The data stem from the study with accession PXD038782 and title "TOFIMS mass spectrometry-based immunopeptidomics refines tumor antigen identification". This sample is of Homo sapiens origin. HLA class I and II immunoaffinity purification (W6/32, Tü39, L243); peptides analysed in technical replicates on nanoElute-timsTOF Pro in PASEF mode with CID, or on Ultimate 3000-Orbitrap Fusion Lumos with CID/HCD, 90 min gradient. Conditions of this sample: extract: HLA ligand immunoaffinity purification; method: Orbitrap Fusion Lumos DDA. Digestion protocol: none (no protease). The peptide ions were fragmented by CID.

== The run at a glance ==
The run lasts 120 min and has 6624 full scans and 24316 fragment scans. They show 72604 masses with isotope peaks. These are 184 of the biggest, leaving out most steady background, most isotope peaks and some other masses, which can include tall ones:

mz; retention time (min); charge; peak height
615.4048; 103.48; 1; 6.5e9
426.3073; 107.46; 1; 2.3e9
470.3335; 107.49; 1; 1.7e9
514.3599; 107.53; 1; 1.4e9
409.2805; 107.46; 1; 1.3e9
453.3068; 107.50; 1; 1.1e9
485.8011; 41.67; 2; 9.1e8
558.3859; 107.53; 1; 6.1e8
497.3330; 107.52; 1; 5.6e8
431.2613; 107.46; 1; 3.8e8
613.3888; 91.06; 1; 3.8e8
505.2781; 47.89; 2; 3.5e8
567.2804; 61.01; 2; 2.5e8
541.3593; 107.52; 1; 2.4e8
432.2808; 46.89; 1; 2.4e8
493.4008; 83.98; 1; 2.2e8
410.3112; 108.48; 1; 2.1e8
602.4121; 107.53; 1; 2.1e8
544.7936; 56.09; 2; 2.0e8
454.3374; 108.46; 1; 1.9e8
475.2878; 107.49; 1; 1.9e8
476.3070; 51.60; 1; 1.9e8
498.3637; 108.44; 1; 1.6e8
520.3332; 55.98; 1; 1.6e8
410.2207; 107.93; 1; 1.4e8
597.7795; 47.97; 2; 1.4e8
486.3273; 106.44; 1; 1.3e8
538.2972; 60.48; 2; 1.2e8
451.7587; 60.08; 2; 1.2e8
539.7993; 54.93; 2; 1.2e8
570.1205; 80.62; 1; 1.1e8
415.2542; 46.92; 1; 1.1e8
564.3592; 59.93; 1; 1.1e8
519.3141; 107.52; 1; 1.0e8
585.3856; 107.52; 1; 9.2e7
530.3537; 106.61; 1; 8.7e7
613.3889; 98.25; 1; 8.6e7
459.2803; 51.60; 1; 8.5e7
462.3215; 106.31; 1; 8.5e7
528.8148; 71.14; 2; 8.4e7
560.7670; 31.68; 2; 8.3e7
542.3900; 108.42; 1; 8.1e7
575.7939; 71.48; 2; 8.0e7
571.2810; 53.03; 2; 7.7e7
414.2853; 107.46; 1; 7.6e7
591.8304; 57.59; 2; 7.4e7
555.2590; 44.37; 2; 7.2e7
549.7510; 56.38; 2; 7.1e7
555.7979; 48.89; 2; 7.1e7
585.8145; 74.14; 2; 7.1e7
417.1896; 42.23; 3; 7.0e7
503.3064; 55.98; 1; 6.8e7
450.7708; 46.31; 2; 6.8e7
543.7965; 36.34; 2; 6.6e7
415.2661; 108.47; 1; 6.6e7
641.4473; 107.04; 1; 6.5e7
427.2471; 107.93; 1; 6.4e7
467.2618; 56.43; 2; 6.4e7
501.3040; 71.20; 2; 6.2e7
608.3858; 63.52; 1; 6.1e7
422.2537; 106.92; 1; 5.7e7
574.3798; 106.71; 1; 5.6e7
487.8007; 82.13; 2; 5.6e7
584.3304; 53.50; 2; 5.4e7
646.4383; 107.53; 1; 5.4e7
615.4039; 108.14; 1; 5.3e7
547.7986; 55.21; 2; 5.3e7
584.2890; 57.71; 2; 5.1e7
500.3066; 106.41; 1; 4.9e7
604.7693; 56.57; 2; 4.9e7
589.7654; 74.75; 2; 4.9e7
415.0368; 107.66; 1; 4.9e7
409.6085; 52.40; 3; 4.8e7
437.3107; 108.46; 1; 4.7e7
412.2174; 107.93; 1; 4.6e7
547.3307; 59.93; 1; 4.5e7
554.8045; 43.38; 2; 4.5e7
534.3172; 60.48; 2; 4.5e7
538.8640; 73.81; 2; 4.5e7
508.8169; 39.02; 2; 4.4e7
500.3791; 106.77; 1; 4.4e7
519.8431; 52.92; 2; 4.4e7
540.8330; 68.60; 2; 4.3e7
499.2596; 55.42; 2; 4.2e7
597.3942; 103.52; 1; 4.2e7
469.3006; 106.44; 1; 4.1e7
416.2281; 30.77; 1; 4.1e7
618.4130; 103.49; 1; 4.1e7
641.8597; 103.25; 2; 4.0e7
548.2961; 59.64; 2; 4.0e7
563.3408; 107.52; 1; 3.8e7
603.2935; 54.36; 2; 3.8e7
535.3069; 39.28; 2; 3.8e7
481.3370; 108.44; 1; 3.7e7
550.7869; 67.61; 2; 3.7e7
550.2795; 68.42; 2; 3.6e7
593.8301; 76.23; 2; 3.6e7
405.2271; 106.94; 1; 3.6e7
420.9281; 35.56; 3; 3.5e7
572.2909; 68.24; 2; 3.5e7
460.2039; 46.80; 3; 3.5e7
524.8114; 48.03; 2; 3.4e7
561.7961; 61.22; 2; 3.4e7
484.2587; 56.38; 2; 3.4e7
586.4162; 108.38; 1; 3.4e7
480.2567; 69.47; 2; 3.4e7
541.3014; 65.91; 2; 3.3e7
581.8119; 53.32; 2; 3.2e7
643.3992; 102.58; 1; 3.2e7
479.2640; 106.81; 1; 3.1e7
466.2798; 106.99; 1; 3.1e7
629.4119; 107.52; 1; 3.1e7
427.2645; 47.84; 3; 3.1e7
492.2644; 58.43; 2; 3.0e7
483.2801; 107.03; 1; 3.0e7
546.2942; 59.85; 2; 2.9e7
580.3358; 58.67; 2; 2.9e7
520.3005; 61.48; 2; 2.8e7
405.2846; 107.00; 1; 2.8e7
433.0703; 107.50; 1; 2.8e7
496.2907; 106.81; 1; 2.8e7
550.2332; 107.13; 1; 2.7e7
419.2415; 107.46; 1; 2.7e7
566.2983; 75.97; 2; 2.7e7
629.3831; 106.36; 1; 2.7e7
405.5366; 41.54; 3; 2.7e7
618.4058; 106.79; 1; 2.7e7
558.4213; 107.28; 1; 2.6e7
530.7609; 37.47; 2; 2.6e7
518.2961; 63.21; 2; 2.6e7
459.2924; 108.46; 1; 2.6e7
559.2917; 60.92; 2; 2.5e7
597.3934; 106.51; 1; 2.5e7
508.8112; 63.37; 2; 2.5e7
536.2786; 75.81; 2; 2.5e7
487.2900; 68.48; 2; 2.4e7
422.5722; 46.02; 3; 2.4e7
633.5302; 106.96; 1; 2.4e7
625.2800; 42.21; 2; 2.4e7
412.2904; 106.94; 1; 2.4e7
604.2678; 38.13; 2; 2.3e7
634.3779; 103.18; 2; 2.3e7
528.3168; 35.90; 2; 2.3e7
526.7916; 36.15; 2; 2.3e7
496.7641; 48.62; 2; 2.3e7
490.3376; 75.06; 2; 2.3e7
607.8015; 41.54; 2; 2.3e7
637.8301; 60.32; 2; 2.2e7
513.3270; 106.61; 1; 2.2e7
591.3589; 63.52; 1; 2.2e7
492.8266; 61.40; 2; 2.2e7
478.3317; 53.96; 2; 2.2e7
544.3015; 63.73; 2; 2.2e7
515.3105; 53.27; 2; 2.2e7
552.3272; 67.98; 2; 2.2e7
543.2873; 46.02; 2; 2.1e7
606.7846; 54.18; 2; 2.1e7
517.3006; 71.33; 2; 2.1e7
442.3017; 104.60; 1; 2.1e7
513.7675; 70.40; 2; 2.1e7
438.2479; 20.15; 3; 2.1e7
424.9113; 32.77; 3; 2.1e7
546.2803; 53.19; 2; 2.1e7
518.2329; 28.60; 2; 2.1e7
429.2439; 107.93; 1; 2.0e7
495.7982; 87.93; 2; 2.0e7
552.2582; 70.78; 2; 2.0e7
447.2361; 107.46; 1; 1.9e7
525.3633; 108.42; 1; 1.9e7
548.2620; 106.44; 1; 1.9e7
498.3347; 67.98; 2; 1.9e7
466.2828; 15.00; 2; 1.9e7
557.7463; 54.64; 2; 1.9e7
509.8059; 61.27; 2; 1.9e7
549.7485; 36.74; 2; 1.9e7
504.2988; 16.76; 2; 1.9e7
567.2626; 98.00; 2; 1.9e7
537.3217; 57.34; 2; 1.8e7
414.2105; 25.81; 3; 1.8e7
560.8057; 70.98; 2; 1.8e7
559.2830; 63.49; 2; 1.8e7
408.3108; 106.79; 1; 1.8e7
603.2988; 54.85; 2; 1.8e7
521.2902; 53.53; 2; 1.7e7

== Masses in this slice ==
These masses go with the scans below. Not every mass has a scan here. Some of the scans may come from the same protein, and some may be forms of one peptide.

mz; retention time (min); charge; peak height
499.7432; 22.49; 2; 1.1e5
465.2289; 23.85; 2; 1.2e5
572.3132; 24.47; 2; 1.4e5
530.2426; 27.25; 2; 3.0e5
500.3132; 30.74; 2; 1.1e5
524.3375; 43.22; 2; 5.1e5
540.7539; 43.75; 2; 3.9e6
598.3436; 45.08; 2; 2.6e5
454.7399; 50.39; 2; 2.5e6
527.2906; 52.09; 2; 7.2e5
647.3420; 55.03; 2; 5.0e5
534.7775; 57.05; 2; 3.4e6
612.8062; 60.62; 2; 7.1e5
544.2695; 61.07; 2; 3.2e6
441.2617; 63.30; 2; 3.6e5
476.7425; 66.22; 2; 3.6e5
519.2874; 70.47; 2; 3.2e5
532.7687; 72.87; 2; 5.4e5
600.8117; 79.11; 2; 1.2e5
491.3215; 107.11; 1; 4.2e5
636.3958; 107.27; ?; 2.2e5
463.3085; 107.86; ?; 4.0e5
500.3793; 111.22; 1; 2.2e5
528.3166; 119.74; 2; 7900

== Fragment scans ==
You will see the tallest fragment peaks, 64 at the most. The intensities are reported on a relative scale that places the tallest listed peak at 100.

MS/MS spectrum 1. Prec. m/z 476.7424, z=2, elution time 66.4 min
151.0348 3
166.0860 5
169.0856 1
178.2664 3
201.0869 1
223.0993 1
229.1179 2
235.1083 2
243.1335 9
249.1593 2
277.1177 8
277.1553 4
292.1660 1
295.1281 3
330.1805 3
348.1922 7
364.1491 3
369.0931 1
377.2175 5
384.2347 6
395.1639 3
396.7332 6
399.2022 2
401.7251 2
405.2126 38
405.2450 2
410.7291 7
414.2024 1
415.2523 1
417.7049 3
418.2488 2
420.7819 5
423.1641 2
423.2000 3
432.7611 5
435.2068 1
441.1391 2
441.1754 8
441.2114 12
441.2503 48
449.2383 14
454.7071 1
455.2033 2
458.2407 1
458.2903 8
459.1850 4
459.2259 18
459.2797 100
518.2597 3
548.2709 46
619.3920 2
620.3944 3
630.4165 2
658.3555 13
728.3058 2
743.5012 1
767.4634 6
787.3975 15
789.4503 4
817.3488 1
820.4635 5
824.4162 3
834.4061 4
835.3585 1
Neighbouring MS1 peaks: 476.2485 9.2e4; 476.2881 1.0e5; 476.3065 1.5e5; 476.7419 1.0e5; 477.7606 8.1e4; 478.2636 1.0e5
Fragment assignments:
166.0860 → y1
249.1593 → a2
277.1177 → y2-H2O
277.1553 → b2
295.1281 → y2
377.2175 → a4
405.2126 → b4
548.2709 → y5
658.3555 → b7
787.3975 → b8
Top hit: LYGAPGVEF
Match confidence: good, 85%
Also possible: IYGAPGVEF - speculative, 15%
Mass alone cannot separate the I and L versions.

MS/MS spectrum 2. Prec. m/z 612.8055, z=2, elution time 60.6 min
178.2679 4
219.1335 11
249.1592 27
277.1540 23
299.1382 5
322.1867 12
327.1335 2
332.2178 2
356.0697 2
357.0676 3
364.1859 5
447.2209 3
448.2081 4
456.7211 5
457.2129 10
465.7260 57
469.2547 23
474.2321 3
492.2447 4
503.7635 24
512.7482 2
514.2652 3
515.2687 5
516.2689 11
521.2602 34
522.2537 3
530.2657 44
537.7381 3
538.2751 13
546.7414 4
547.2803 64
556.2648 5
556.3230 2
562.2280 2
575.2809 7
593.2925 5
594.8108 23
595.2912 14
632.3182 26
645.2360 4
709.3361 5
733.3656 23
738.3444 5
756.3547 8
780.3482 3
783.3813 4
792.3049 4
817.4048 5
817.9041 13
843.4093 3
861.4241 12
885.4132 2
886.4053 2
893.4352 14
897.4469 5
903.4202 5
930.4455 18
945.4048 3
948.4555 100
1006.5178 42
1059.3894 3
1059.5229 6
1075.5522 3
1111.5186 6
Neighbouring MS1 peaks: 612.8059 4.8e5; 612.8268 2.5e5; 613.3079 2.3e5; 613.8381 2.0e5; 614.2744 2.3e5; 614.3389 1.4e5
Fragment assignments:
249.1592 → a2
277.1540 → b2
322.1867 → y2
364.1859 → b3
465.7260 → y7-H2O++
469.2547 → y3
474.2321 → b4-H2O
492.2447 → b4
521.2602 → b8-H2O++
530.2657 → b8++
556.2648 → y8++
575.2809 → b5-H2O
593.2925 → b5
632.3182 → y4
733.3656 → y5
738.3444 → b6-H2O
756.3547 → b6
843.4093 → y6-H2O
861.4241 → y6
885.4132 → b7-H2O
903.4202 → b7
930.4455 → y7-H2O
948.4555 → y7
1059.5229 → b8
1111.5186 → y8
Top hit: IYSQTYFRF
Match confidence: firm, 99%

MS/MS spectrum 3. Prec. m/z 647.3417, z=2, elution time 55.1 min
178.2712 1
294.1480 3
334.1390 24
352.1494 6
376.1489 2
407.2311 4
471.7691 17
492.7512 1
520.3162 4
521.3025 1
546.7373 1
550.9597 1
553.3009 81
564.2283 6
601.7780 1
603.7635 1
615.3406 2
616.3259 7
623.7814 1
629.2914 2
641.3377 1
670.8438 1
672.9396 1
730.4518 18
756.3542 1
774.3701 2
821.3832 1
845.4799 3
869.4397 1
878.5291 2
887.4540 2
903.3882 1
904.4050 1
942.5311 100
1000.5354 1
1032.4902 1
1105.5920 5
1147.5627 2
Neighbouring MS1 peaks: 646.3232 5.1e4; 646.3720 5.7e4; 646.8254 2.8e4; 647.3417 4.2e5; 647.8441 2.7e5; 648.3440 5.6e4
Fragment assignments:
294.1480 → y2
334.1390 → b3-H2O
352.1494 → b3
376.1489 → int(YPD)
407.2311 → y3
471.7691 → y8++
520.3162 → y4
521.3025 → y9-CH4SO++
553.3009 → y9++
564.2283 → b5
615.3406 → prec-CH4SO++
730.4518 → y6
756.3542 → b7-H2O
774.3701 → b7
845.4799 → y7
869.4397 → b8-H2O
878.5291 → y8-CH4SO
887.4540 → b8
942.5311 → y8
1000.5354 → b9
1105.5920 → y9
1147.5627 → b10
Top hit: TSYPDPILLM(+15.99)K
Match confidence: firm, 99%

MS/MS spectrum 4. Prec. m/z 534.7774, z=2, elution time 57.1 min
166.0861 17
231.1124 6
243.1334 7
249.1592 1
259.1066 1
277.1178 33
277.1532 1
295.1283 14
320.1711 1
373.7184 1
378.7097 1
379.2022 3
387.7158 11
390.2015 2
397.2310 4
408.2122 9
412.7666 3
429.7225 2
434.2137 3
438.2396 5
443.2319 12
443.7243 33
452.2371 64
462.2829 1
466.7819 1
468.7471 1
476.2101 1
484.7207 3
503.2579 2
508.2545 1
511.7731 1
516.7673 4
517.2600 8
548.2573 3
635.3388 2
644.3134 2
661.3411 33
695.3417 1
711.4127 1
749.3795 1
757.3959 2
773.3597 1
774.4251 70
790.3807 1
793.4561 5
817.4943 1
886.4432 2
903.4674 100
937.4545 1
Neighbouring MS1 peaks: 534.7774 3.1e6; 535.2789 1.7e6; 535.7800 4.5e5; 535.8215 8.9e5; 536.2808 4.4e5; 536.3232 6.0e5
Fragment assignments:
166.0861 → y1
243.1334 → int(LE)
277.1178 → y2-H2O
295.1283 → y2
320.1711 → b2
378.7097 → b7-H2O++
379.2022 → b7-NH3++
387.7158 → b7++
390.2015 → y3-H2O
408.2122 → y3
434.2137 → b3
443.2319 → b8-H2O++
443.7243 → b8-NH3++
452.2371 → b8++
548.2573 → b5
635.3388 → y6
644.3134 → b6-NH3
661.3411 → b6
749.3795 → y7
757.3959 → b7-NH3
774.4251 → b7
886.4432 → b8-NH3
903.4674 → b8
Top hit: RYNGGLLEF
Match confidence: firm, 99%

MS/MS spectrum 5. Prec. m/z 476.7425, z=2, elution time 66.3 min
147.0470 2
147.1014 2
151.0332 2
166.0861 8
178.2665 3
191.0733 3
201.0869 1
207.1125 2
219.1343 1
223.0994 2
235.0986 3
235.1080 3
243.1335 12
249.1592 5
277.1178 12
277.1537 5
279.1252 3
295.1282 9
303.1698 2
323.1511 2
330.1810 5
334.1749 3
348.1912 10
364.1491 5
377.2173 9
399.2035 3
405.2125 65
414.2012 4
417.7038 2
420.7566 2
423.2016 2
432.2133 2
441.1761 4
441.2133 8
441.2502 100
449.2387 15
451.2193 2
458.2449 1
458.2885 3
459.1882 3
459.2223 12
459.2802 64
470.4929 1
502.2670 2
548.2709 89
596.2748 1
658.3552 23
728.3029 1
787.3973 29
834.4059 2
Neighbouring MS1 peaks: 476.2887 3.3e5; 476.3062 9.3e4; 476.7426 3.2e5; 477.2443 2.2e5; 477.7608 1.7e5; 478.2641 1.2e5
The same precursor as scan 1 and at about the same time. Shared peaks include scan 1's b2, b4, b7, b8, y1, y2 and y5.
Fragment assignments:
166.0861 → y1
249.1592 → a2
277.1178 → y2-H2O
277.1537 → b2
295.1282 → y2
334.1749 → b3
377.2173 → a4
405.2125 → b4
451.2193 → y4
502.2670 → b5
548.2709 → y5
658.3552 → b7
787.3973 → b8
Top hit: LYGAPGVEF
Match confidence: good, 85%
Also possible: IYGAPGVEF - speculative, 15%
Mass alone cannot separate the I and L versions.

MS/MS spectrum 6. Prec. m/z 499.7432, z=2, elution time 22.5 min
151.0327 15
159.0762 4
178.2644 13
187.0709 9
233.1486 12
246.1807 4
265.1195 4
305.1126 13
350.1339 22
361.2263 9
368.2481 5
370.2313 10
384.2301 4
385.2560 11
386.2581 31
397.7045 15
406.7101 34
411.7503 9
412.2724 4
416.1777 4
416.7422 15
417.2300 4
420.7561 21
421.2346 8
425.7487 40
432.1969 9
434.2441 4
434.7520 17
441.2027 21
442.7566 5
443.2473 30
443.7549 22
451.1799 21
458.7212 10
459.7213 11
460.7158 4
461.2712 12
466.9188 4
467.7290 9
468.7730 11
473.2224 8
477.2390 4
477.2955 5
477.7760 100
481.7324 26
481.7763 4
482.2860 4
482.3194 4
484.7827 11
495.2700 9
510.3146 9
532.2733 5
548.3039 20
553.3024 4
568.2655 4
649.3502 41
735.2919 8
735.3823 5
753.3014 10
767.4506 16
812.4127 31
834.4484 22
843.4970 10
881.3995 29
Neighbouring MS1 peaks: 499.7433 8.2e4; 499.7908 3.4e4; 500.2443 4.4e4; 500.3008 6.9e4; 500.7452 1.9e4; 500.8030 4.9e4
Fragment assignments:
159.0762 → a2
187.0709 → b2
246.1807 → y2
350.1339 → b3
397.7045 → y7-H2O++
406.7101 → y7++
432.1969 → b8-H2O++
441.2027 → b8++
451.1799 → b4
461.2712 → y4
548.3039 → y5
649.3502 → y6
735.2919 → b7-H2O
753.3014 → b7
812.4127 → y7
881.3995 → b8
Top hit: DAYTSSQKV
Match confidence: firm, 99%

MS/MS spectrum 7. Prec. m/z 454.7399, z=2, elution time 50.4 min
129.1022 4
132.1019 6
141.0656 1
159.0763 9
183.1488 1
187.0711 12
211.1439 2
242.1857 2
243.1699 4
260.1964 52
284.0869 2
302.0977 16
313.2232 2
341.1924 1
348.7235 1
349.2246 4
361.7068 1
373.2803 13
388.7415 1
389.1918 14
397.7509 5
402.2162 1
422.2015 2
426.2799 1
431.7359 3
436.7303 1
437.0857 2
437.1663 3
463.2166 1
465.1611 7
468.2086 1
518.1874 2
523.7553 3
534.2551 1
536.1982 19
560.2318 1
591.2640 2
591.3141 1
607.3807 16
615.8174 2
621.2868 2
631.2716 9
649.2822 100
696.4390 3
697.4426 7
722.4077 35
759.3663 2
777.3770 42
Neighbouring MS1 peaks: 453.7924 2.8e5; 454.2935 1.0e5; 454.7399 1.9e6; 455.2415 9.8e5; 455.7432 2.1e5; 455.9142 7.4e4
Fragment assignments:
132.1019 → y1
159.0763 → a2
187.0711 → b2
242.1857 → y2-H2O
243.1699 → y2-NH3
260.1964 → y2
284.0869 → b3-H2O
302.0977 → b3
313.2232 → int(AIK)
361.7068 → y6++
373.2803 → y3
389.1918 → b7++
437.1663 → a4
463.2166 → int(DYAI)
465.1611 → b4
518.1874 → b5-H2O
536.1982 → b5
607.3807 → y5
621.2868 → a6
631.2716 → b6-H2O
649.2822 → b6
722.4077 → y6
759.3663 → b7-H2O
777.3770 → b7
Top hit: DADYAIKI
Match confidence: firm, 99%

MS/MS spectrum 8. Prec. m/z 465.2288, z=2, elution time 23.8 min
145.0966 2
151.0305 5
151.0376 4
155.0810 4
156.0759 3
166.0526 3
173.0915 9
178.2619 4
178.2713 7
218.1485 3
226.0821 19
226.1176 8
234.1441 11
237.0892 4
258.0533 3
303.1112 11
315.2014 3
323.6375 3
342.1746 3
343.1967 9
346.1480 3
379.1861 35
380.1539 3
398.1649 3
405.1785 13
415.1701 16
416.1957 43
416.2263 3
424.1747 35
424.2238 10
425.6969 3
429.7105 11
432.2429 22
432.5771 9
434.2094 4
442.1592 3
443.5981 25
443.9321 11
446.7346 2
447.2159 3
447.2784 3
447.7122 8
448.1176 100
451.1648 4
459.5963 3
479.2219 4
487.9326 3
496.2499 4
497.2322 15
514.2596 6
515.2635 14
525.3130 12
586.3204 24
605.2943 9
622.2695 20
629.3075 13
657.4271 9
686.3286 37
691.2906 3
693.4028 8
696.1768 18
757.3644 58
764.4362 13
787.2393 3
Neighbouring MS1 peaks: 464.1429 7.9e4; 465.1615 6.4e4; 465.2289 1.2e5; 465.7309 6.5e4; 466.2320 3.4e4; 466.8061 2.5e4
Fragment assignments:
145.0966 → a2
155.0810 → b2-H2O
156.0759 → y1
173.0915 → b2
226.1176 → b3-H2O
303.1112 → y2
342.1746 → int(AGNV)
379.1861 → y7++
398.1649 → b5-NH3
416.1957 → y3
429.7105 → y8++
496.2499 → b6-H2O
497.2322 → b6-NH3
514.2596 → b6
515.2635 → y4
629.3075 → y5
686.3286 → y6
757.3644 → y7
Top hit: ATAGNVLM(+15.99)H
Match confidence: firm, 99%

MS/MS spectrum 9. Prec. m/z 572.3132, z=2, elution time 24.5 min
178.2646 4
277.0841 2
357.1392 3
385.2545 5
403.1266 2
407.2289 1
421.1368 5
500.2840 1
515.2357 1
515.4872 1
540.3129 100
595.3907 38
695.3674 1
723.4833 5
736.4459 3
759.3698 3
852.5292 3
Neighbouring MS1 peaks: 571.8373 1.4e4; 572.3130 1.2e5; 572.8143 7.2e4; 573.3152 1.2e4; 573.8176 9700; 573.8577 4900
Fragment assignments:
357.1392 → b4-CH4SO
385.2545 → y3
403.1266 → b4-H2O
421.1368 → b4
500.2840 → y8++
540.3129 → prec-CH4SO++
595.3907 → y5
695.3674 → b7-CH4SO
723.4833 → y6
759.3698 → b7
852.5292 → y7
Top hit: SGM(+15.99)EKPLPLR
Match confidence: firm, 99%

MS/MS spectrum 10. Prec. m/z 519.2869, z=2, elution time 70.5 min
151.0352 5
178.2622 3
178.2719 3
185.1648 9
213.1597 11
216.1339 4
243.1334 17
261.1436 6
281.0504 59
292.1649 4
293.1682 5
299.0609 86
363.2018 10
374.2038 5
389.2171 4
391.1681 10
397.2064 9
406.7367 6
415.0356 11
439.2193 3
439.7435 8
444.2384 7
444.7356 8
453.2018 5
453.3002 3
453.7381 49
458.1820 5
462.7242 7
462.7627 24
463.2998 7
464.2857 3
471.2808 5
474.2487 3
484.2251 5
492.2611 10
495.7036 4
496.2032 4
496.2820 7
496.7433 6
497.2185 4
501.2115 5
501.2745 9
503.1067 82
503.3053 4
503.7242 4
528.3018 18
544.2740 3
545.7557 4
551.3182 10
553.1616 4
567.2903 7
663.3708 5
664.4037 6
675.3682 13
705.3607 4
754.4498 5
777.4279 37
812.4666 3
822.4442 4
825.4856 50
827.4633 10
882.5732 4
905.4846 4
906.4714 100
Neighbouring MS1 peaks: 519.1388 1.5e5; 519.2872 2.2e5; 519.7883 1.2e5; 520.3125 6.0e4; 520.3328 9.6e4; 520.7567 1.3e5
Fragment assignments:
216.1339 → b2
243.1334 → y2-H2O
261.1436 → y2
363.2018 → b3
389.2171 → b7++
397.2064 → int(GPLE)
444.7356 → b8-H2O++
453.7381 → b8++
471.2808 → y4
492.2611 → b4-H2O
528.3018 → y5
567.2903 → b5
675.3682 → y6
777.4279 → b7
822.4442 → y7
906.4714 → b8
Top hit: KSFFGPLEL
Match confidence: firm, 99%

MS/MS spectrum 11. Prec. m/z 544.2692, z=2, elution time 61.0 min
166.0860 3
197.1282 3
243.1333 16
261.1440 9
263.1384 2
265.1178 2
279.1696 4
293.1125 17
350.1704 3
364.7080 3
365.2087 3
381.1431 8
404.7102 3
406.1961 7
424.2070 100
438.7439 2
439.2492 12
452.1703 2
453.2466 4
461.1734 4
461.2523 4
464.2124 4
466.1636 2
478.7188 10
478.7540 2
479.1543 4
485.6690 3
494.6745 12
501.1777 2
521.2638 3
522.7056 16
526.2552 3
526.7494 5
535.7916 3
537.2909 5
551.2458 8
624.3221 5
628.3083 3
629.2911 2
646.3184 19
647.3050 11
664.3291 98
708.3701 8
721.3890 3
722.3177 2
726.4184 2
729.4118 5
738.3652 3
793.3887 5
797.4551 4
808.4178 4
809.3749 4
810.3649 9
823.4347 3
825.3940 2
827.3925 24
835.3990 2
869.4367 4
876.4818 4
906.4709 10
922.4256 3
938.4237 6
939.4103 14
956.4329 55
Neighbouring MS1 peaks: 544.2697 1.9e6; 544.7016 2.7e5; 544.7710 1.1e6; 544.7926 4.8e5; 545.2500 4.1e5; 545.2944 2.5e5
Fragment assignments:
243.1333 → y2-H2O
261.1440 → y2
263.1384 → b2
265.1178 → int(YE-CO)
293.1125 → int(YE)
350.1704 → b3
406.1961 → y3-H2O
424.2070 → y3
464.2124 → b4
537.2909 → y4
551.2458 → b5
624.3221 → y5
646.3184 → b6-H2O
647.3050 → b6-NH3
664.3291 → b6
738.3652 → y6
809.3749 → b7-H2O
810.3649 → b7-NH3
825.3940 → y7
827.3925 → b7
938.4237 → b8-H2O
939.4103 → b8-NH3
956.4329 → b8
Top hit: VYSNSIYEL
Match confidence: firm, 99%

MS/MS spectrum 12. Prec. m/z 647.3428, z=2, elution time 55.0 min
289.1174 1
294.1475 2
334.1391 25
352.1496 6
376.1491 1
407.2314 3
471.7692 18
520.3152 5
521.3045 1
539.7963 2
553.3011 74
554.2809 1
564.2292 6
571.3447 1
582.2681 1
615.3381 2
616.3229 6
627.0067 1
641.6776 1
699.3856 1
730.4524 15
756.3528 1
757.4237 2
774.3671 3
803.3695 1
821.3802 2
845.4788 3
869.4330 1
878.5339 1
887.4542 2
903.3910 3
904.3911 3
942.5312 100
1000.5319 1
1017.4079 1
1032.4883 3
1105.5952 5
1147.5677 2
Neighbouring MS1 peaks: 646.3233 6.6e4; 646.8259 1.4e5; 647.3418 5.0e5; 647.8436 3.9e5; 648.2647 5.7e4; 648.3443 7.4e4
Same precursor as scan 3 and at about the same time. The peaks in common include scan 3's y3, y4, y6, y7, y8, y8++, y9 and y9++.
Fragment assignments:
294.1475 → y2
334.1391 → b3-H2O
352.1496 → b3
376.1491 → int(YPD)
407.2314 → y3
471.7692 → y8++
520.3152 → y4
521.3045 → y9-CH4SO++
553.3011 → y9++
564.2292 → b5
615.3381 → prec-CH4SO++
730.4524 → y6
756.3528 → b7-H2O
774.3671 → b7
845.4788 → y7
869.4330 → b8-H2O
878.5339 → y8-CH4SO
887.4542 → b8
942.5312 → y8
1000.5319 → b9
1105.5952 → y9
1147.5677 → b10
Top hit: TSYPDPILLM(+15.99)K
Match confidence: firm, 99%

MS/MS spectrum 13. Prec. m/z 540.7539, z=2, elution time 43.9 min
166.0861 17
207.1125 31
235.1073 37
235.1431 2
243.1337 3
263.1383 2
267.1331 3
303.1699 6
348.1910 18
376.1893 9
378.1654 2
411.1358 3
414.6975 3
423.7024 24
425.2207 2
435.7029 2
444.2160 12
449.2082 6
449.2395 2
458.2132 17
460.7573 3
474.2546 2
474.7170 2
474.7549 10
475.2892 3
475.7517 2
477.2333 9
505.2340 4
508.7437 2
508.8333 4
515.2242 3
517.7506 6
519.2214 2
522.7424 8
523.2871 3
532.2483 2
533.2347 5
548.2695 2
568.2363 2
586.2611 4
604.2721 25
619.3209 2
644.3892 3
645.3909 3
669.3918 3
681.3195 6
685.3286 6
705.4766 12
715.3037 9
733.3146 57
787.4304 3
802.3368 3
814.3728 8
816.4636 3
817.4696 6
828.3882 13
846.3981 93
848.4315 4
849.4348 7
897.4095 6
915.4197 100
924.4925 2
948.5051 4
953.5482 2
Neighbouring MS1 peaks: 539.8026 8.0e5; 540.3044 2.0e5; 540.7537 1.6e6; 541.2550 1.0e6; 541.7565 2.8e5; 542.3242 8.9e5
Fragment assignments:
166.0861 → y1
207.1125 → a2
235.1073 → b2
243.1337 → int(LE)
267.1331 → y2
348.1910 → b3
378.1654 → y3-H2O
414.6975 → y7-H2O++
423.7024 → y7++
449.2082 → b8-H2O++
449.2395 → a4
458.2132 → b8++
477.2333 → b4
505.2340 → y8++
515.2242 → y4-H2O
533.2347 → y4
548.2695 → b5
586.2611 → y5-H2O
604.2721 → y5
685.3286 → b6
715.3037 → y6-H2O
733.3146 → y6
814.3728 → b7
828.3882 → y7-H2O
846.3981 → y7
897.4095 → b8-H2O
915.4197 → b8
Top hit: AYLEAHETF
Match confidence: firm, 99%

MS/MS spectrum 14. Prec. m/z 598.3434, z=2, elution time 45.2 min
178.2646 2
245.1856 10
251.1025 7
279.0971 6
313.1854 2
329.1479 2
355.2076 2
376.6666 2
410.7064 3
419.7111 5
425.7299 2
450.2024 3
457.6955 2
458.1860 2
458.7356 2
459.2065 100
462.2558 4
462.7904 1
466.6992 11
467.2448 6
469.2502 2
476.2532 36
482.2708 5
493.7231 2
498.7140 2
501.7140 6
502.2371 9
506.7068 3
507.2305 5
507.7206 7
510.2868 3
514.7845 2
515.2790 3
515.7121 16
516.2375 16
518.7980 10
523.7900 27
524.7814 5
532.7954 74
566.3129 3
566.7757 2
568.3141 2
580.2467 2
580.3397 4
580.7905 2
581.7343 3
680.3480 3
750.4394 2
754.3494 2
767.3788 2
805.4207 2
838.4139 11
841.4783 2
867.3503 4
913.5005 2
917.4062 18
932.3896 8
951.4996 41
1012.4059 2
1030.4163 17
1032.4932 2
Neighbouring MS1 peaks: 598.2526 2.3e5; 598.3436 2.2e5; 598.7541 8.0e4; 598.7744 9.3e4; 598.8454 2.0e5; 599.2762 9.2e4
Fragment assignments:
245.1856 → y2
355.2076 → b3
410.7064 → b8-H2O++
419.7111 → b8++
467.2448 → b9-H2O++
469.2502 → b4
476.2532 → b9++
523.7900 → b10-H2O++
532.7954 → b10++
680.3480 → b6
767.3788 → b7
838.4139 → b8
841.4783 → y8
951.4996 → b9
Top hit: TPRNPNSAILL
Match confidence: firm, 99%

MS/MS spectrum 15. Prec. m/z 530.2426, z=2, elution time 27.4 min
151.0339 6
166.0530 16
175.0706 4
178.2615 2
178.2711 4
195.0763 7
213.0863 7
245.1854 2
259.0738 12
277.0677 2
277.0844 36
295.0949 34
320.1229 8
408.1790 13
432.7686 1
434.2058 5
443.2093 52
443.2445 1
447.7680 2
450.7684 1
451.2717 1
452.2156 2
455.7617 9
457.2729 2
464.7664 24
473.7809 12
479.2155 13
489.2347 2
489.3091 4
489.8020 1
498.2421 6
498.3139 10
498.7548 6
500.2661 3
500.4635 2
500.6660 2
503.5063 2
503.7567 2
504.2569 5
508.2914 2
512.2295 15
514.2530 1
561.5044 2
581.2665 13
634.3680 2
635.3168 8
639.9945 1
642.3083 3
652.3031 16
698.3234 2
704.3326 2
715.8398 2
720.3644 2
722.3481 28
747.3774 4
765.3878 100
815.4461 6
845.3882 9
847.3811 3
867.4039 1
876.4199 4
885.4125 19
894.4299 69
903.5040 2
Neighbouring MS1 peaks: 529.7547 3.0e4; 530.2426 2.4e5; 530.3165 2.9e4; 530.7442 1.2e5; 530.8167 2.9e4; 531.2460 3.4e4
Fragment assignments:
166.0530 → y1
175.0706 → b2
277.0844 → y2-H2O
295.0949 → y2
320.1229 → b3-H2O
408.1790 → y3
434.2058 → y7-H2O++
443.2093 → y7++
479.2155 → y4
498.2421 → prec-CH4SO++
581.2665 → b5
635.3168 → y5
652.3031 → b6
704.3326 → y6-H2O
722.3481 → y6
747.3774 → b7-H2O
765.3878 → b7
867.4039 → y7-H2O
876.4199 → b8-H2O
885.4125 → y7
894.4299 → b8
Top hit: SSYSRALEM(+15.99)
Match confidence: firm, 99%

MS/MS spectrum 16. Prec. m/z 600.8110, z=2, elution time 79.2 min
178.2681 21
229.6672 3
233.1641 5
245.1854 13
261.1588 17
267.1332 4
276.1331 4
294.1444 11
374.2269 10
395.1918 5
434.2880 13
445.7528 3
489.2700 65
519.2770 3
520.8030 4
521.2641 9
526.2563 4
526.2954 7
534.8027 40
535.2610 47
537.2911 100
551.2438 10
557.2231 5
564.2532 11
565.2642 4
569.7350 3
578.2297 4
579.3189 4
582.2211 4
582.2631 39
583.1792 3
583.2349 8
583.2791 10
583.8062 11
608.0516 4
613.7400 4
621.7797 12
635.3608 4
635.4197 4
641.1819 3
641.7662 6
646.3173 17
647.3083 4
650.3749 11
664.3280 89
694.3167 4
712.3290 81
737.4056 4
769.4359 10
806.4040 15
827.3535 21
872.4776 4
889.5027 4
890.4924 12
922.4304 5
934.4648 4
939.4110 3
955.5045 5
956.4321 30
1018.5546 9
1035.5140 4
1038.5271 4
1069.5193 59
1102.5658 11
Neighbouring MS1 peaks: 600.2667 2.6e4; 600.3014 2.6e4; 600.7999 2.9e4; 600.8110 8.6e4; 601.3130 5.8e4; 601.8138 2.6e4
Compared with scan 11, this peptide measures about 113.08 Da heavier. The peaks in common include scan 11's b5, b6 and b8. Shifted by that mass: scan 11's y2 to 374.2269 (y3 here), y3 to 537.2911 (y4 here), y4 to 650.3749 (y5 here), y5 to 737.4056 (y6 here).
Fragment assignments:
245.1854 → y2
374.2269 → y3
519.2770 → y4-H2O
537.2911 → y4
551.2438 → b5
646.3173 → b6-H2O
650.3749 → y5
664.3280 → b6
737.4056 → y6
939.4110 → b8-NH3
956.4321 → b8
1069.5193 → b9
Top hit: VYSNSIYELL
Match confidence: firm, 99%
Likely also present: IFIDPGYQTF, 2+, precursor 600.80. Ions: b2 261.1588, y2 267.1332, y3 395.1918, b4 489.2700, y6 712.3290, b7 806.4040, y7 827.3535, b8 934.4648, b9 1035.5140

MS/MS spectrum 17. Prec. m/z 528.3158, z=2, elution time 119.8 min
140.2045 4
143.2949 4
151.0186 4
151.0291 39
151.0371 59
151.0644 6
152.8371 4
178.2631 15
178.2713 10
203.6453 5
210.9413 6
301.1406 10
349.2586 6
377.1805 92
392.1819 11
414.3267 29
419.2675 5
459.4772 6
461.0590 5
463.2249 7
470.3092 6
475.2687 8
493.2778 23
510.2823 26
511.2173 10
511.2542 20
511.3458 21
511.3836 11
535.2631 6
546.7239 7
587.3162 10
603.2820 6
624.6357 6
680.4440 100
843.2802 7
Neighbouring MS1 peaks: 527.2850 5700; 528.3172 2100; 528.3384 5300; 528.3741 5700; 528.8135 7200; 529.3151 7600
Fragment assignments: -
Top hit: none found

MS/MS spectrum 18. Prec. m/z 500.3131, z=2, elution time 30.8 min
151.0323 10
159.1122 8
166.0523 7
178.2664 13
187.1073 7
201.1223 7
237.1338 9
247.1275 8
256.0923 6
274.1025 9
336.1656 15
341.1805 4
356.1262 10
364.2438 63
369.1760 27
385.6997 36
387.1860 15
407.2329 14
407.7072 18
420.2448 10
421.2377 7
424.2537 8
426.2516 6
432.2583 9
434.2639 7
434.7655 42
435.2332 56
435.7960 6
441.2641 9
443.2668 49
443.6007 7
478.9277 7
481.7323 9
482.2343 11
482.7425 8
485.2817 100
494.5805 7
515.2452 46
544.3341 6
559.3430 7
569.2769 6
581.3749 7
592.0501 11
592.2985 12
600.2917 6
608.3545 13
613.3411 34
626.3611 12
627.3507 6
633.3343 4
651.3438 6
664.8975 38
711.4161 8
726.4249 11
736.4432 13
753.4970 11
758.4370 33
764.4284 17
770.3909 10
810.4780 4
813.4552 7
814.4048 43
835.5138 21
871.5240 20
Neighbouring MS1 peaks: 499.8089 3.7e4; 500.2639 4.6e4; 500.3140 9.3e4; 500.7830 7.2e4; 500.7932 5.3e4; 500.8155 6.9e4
Fragment assignments:
247.1275 → y2
424.2537 → b4-NH3
426.2516 → b8-NH3++
434.7655 → b8++
559.3430 → y5
753.4970 → b7
758.4370 → y7
871.5240 → y8
Top hit: KIAQKALDL
Match confidence: good, 85%
Also possible: anything else - speculative, 15%
Likely also present: DASLQPRNV, 2+, precursor 500.26. Ions: b3 274.1025, b4 387.1860, y4 485.2817, b5 515.2452, y5 613.3411, y6 726.4249, y7 813.4552

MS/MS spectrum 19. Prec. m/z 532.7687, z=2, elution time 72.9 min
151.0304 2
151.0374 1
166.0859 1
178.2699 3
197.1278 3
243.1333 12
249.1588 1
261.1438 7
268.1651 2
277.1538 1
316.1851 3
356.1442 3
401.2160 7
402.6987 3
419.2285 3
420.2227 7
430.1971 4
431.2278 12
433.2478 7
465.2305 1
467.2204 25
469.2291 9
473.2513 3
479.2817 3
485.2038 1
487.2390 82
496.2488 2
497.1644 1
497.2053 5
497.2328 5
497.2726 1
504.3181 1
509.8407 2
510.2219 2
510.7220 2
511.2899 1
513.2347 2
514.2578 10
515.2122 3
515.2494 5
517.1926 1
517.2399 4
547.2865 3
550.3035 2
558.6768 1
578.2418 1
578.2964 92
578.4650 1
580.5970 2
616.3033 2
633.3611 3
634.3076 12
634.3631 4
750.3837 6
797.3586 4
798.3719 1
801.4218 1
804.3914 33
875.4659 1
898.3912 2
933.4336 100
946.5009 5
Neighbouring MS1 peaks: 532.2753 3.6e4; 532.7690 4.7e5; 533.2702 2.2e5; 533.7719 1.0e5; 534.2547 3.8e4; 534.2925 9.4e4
Fragment assignments:
197.1278 → int(PV)
243.1333 → y2-H2O
261.1438 → y2
268.1651 → b3
356.1442 → int(PEE)
431.2278 → b4
469.2291 → y4-H2O
487.2390 → y4
550.3035 → a5
578.2964 → b5
634.3076 → y5
804.3914 → b7
933.4336 → b8
Top hit: APVYFPEEL
Match confidence: firm, 99%

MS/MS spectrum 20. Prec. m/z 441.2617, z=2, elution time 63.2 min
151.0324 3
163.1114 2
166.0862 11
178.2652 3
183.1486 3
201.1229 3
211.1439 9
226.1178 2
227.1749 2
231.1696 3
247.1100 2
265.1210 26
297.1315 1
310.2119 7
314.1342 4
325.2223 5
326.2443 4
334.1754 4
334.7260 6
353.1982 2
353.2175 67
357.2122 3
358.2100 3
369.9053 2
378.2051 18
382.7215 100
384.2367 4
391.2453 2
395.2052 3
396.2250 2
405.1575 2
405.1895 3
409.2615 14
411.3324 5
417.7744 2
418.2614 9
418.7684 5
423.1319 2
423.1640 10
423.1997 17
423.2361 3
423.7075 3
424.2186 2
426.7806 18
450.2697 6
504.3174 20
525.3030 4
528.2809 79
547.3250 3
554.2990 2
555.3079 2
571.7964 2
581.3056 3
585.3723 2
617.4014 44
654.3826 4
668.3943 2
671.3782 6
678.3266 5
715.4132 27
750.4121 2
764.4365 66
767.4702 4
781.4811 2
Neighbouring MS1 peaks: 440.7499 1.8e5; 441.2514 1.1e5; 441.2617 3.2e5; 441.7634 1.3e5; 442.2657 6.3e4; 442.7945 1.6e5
Fragment assignments:
183.1486 → a2
201.1229 → y2-CH4SO
211.1439 → b2
247.1100 → y2-H2O
265.1210 → y2
310.2119 → int(PVI)
378.2051 → y3
409.2615 → prec-CH4SO++
504.3174 → b5
554.2990 → int(PPVIM(+15.99))
617.4014 → b6
671.3782 → y6
764.4365 → b7
Top hit: IPPPVIM(+15.99)V
Match confidence: firm, 98%

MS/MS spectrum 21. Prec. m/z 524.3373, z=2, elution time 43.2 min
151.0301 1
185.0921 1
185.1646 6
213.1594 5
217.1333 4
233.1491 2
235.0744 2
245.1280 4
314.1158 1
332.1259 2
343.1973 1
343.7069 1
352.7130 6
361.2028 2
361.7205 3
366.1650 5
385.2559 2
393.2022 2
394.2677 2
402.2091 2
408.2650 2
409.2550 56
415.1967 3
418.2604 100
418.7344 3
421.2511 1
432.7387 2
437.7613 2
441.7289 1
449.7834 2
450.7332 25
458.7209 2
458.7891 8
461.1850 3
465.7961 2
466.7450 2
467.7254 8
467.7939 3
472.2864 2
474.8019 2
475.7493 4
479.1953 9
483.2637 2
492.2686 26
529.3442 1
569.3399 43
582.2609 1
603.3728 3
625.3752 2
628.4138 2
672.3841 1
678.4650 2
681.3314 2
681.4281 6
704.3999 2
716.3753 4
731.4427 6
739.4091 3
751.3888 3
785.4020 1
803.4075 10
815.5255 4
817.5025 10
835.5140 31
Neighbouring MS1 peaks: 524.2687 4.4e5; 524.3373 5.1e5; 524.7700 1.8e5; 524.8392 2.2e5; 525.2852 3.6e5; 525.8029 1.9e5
Fragment assignments:
185.1646 → a2
213.1594 → b2
233.1491 → y2
408.2650 → b7++
409.2550 → y7-H2O++
418.2604 → y7++
449.7834 → b8-H2O++
458.7891 → b8++
465.7961 → y8-H2O++
474.8019 → y8++
603.3728 → int(PIRVH)
625.3752 → y5
678.4650 → b6
815.5255 → b7
817.5025 → y7-H2O
835.5140 → y7
Top hit: VLPIRVHTI
Match confidence: firm, 98%

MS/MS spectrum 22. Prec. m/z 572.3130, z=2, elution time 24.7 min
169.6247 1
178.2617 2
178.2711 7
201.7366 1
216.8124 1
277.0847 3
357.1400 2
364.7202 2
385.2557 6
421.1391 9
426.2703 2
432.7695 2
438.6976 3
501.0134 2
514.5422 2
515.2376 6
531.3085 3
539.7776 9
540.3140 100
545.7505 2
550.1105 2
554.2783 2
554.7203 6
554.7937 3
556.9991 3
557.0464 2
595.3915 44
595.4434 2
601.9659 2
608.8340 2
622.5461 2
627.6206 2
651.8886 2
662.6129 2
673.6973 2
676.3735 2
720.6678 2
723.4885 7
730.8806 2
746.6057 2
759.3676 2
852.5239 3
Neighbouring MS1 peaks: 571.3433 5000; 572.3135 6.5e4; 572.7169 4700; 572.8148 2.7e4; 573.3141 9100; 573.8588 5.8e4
Same precursor as scan 9 and at about the same time. The peaks in common include scan 9's b4, b7, y3, y5, y6 and y7.
Fragment assignments:
357.1400 → b4-CH4SO
385.2557 → y3
421.1391 → b4
540.3140 → prec-CH4SO++
595.3915 → y5
723.4885 → y6
759.3676 → b7
852.5239 → y7
Top hit: SGM(+15.99)EKPLPLR
Match confidence: good, 90%

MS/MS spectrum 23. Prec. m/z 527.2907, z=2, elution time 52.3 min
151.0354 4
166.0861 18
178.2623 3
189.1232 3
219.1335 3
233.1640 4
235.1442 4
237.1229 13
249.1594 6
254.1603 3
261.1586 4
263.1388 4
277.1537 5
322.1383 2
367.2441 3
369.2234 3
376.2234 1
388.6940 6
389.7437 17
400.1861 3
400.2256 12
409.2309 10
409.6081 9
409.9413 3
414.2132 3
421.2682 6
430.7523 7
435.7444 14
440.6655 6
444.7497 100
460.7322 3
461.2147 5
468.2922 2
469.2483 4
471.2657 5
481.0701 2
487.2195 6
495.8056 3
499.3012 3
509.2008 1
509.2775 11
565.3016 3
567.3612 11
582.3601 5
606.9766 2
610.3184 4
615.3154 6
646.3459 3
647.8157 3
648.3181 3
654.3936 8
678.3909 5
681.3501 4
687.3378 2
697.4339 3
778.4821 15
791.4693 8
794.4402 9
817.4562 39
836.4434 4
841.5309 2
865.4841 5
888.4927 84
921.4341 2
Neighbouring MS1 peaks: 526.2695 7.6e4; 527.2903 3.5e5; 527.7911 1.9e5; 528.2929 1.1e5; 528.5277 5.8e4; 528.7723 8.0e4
Fragment assignments:
166.0861 → y1
237.1229 → y2
254.1603 → b2
322.1383 → int(SYA)
367.2441 → b3
400.1861 → y3
400.2256 → b7-H2O++
409.2309 → b7++
435.7444 → b8-H2O++
444.7497 → b8++
468.2922 → b4
487.2195 → y4
567.3612 → b5
654.3936 → b6
687.3378 → y6
817.4562 → b7
888.4927 → b8
Top hit: RPITVSYAF
Match confidence: firm, 99%

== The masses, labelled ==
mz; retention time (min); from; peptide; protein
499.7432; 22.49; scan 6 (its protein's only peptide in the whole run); DAYTSSQKV; TOR1AIP2 (rests on one peptide)
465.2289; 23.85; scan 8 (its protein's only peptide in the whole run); ATAGNVLM(+15.99)H; SLC38A10 (rests on one peptide)
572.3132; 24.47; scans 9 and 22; SGM(+15.99)EKPLPLR; STING1
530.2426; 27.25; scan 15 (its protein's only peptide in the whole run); SSYSRALEM(+15.99); TTC1 (rests on one peptide)
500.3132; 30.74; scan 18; KIAQKALDL; HMOX1
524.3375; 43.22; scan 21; VLPIRVHTI; MAT2A
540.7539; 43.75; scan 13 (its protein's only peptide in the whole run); AYLEAHETF; NUP107 (rests on one peptide)
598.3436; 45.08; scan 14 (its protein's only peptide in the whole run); TPRNPNSAILL; SYBU (rests on one peptide)
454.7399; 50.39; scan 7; DADYAIKI; SF3B4
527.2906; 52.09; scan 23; RPITVSYAF; SF3B4
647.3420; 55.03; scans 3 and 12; TSYPDPILLM(+15.99)K; TNFSF10
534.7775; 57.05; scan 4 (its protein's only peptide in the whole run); RYNGGLLEF; DZIP3 (rests on one peptide)
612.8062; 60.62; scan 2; IYSQTYFRF; TNFSF10
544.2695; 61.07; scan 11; VYSNSIYEL; STING1
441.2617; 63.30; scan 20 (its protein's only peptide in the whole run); IPPPVIM(+15.99)V; ABCF2 (rests on one peptide)
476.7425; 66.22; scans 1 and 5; LYGAPGVEF; LLGL2 (or a close relative)
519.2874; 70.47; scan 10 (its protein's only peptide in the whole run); KSFFGPLEL; RUFY1 (rests on one peptide)
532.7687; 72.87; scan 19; APVYFPEEL; HMOX1
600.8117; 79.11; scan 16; VYSNSIYELL; STING1
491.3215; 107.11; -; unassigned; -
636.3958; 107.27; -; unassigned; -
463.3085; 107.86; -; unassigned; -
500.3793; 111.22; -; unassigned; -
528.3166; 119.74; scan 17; unassigned; -

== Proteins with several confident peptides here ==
- Scans 2, 3 and 12: 2 peptides of Tumor necrosis factor ligand superfamily member 10 (TNFSF10, P50591). These scans cover residues 184-192 and 214-224 of its 281 residues.
- Scans 7 and 23: 2 peptides of Splicing factor 3B subunit 4 (SF3B4, Q15427). These scans cover residues 66-73 and 170-178 of its 424 residues.
- Scans 9, 11, 16 and 22: 3 peptides of Stimulator of interferon genes protein (STING1, Q86WV6). These scans cover residues 239-248 and 366-375 of its 379 residues.
- Scans 18 and 19: 2 peptides of Heme oxygenase 1 (HMOX1, P09601). These scans cover residues 75-83 and 149-157 of its 288 residues.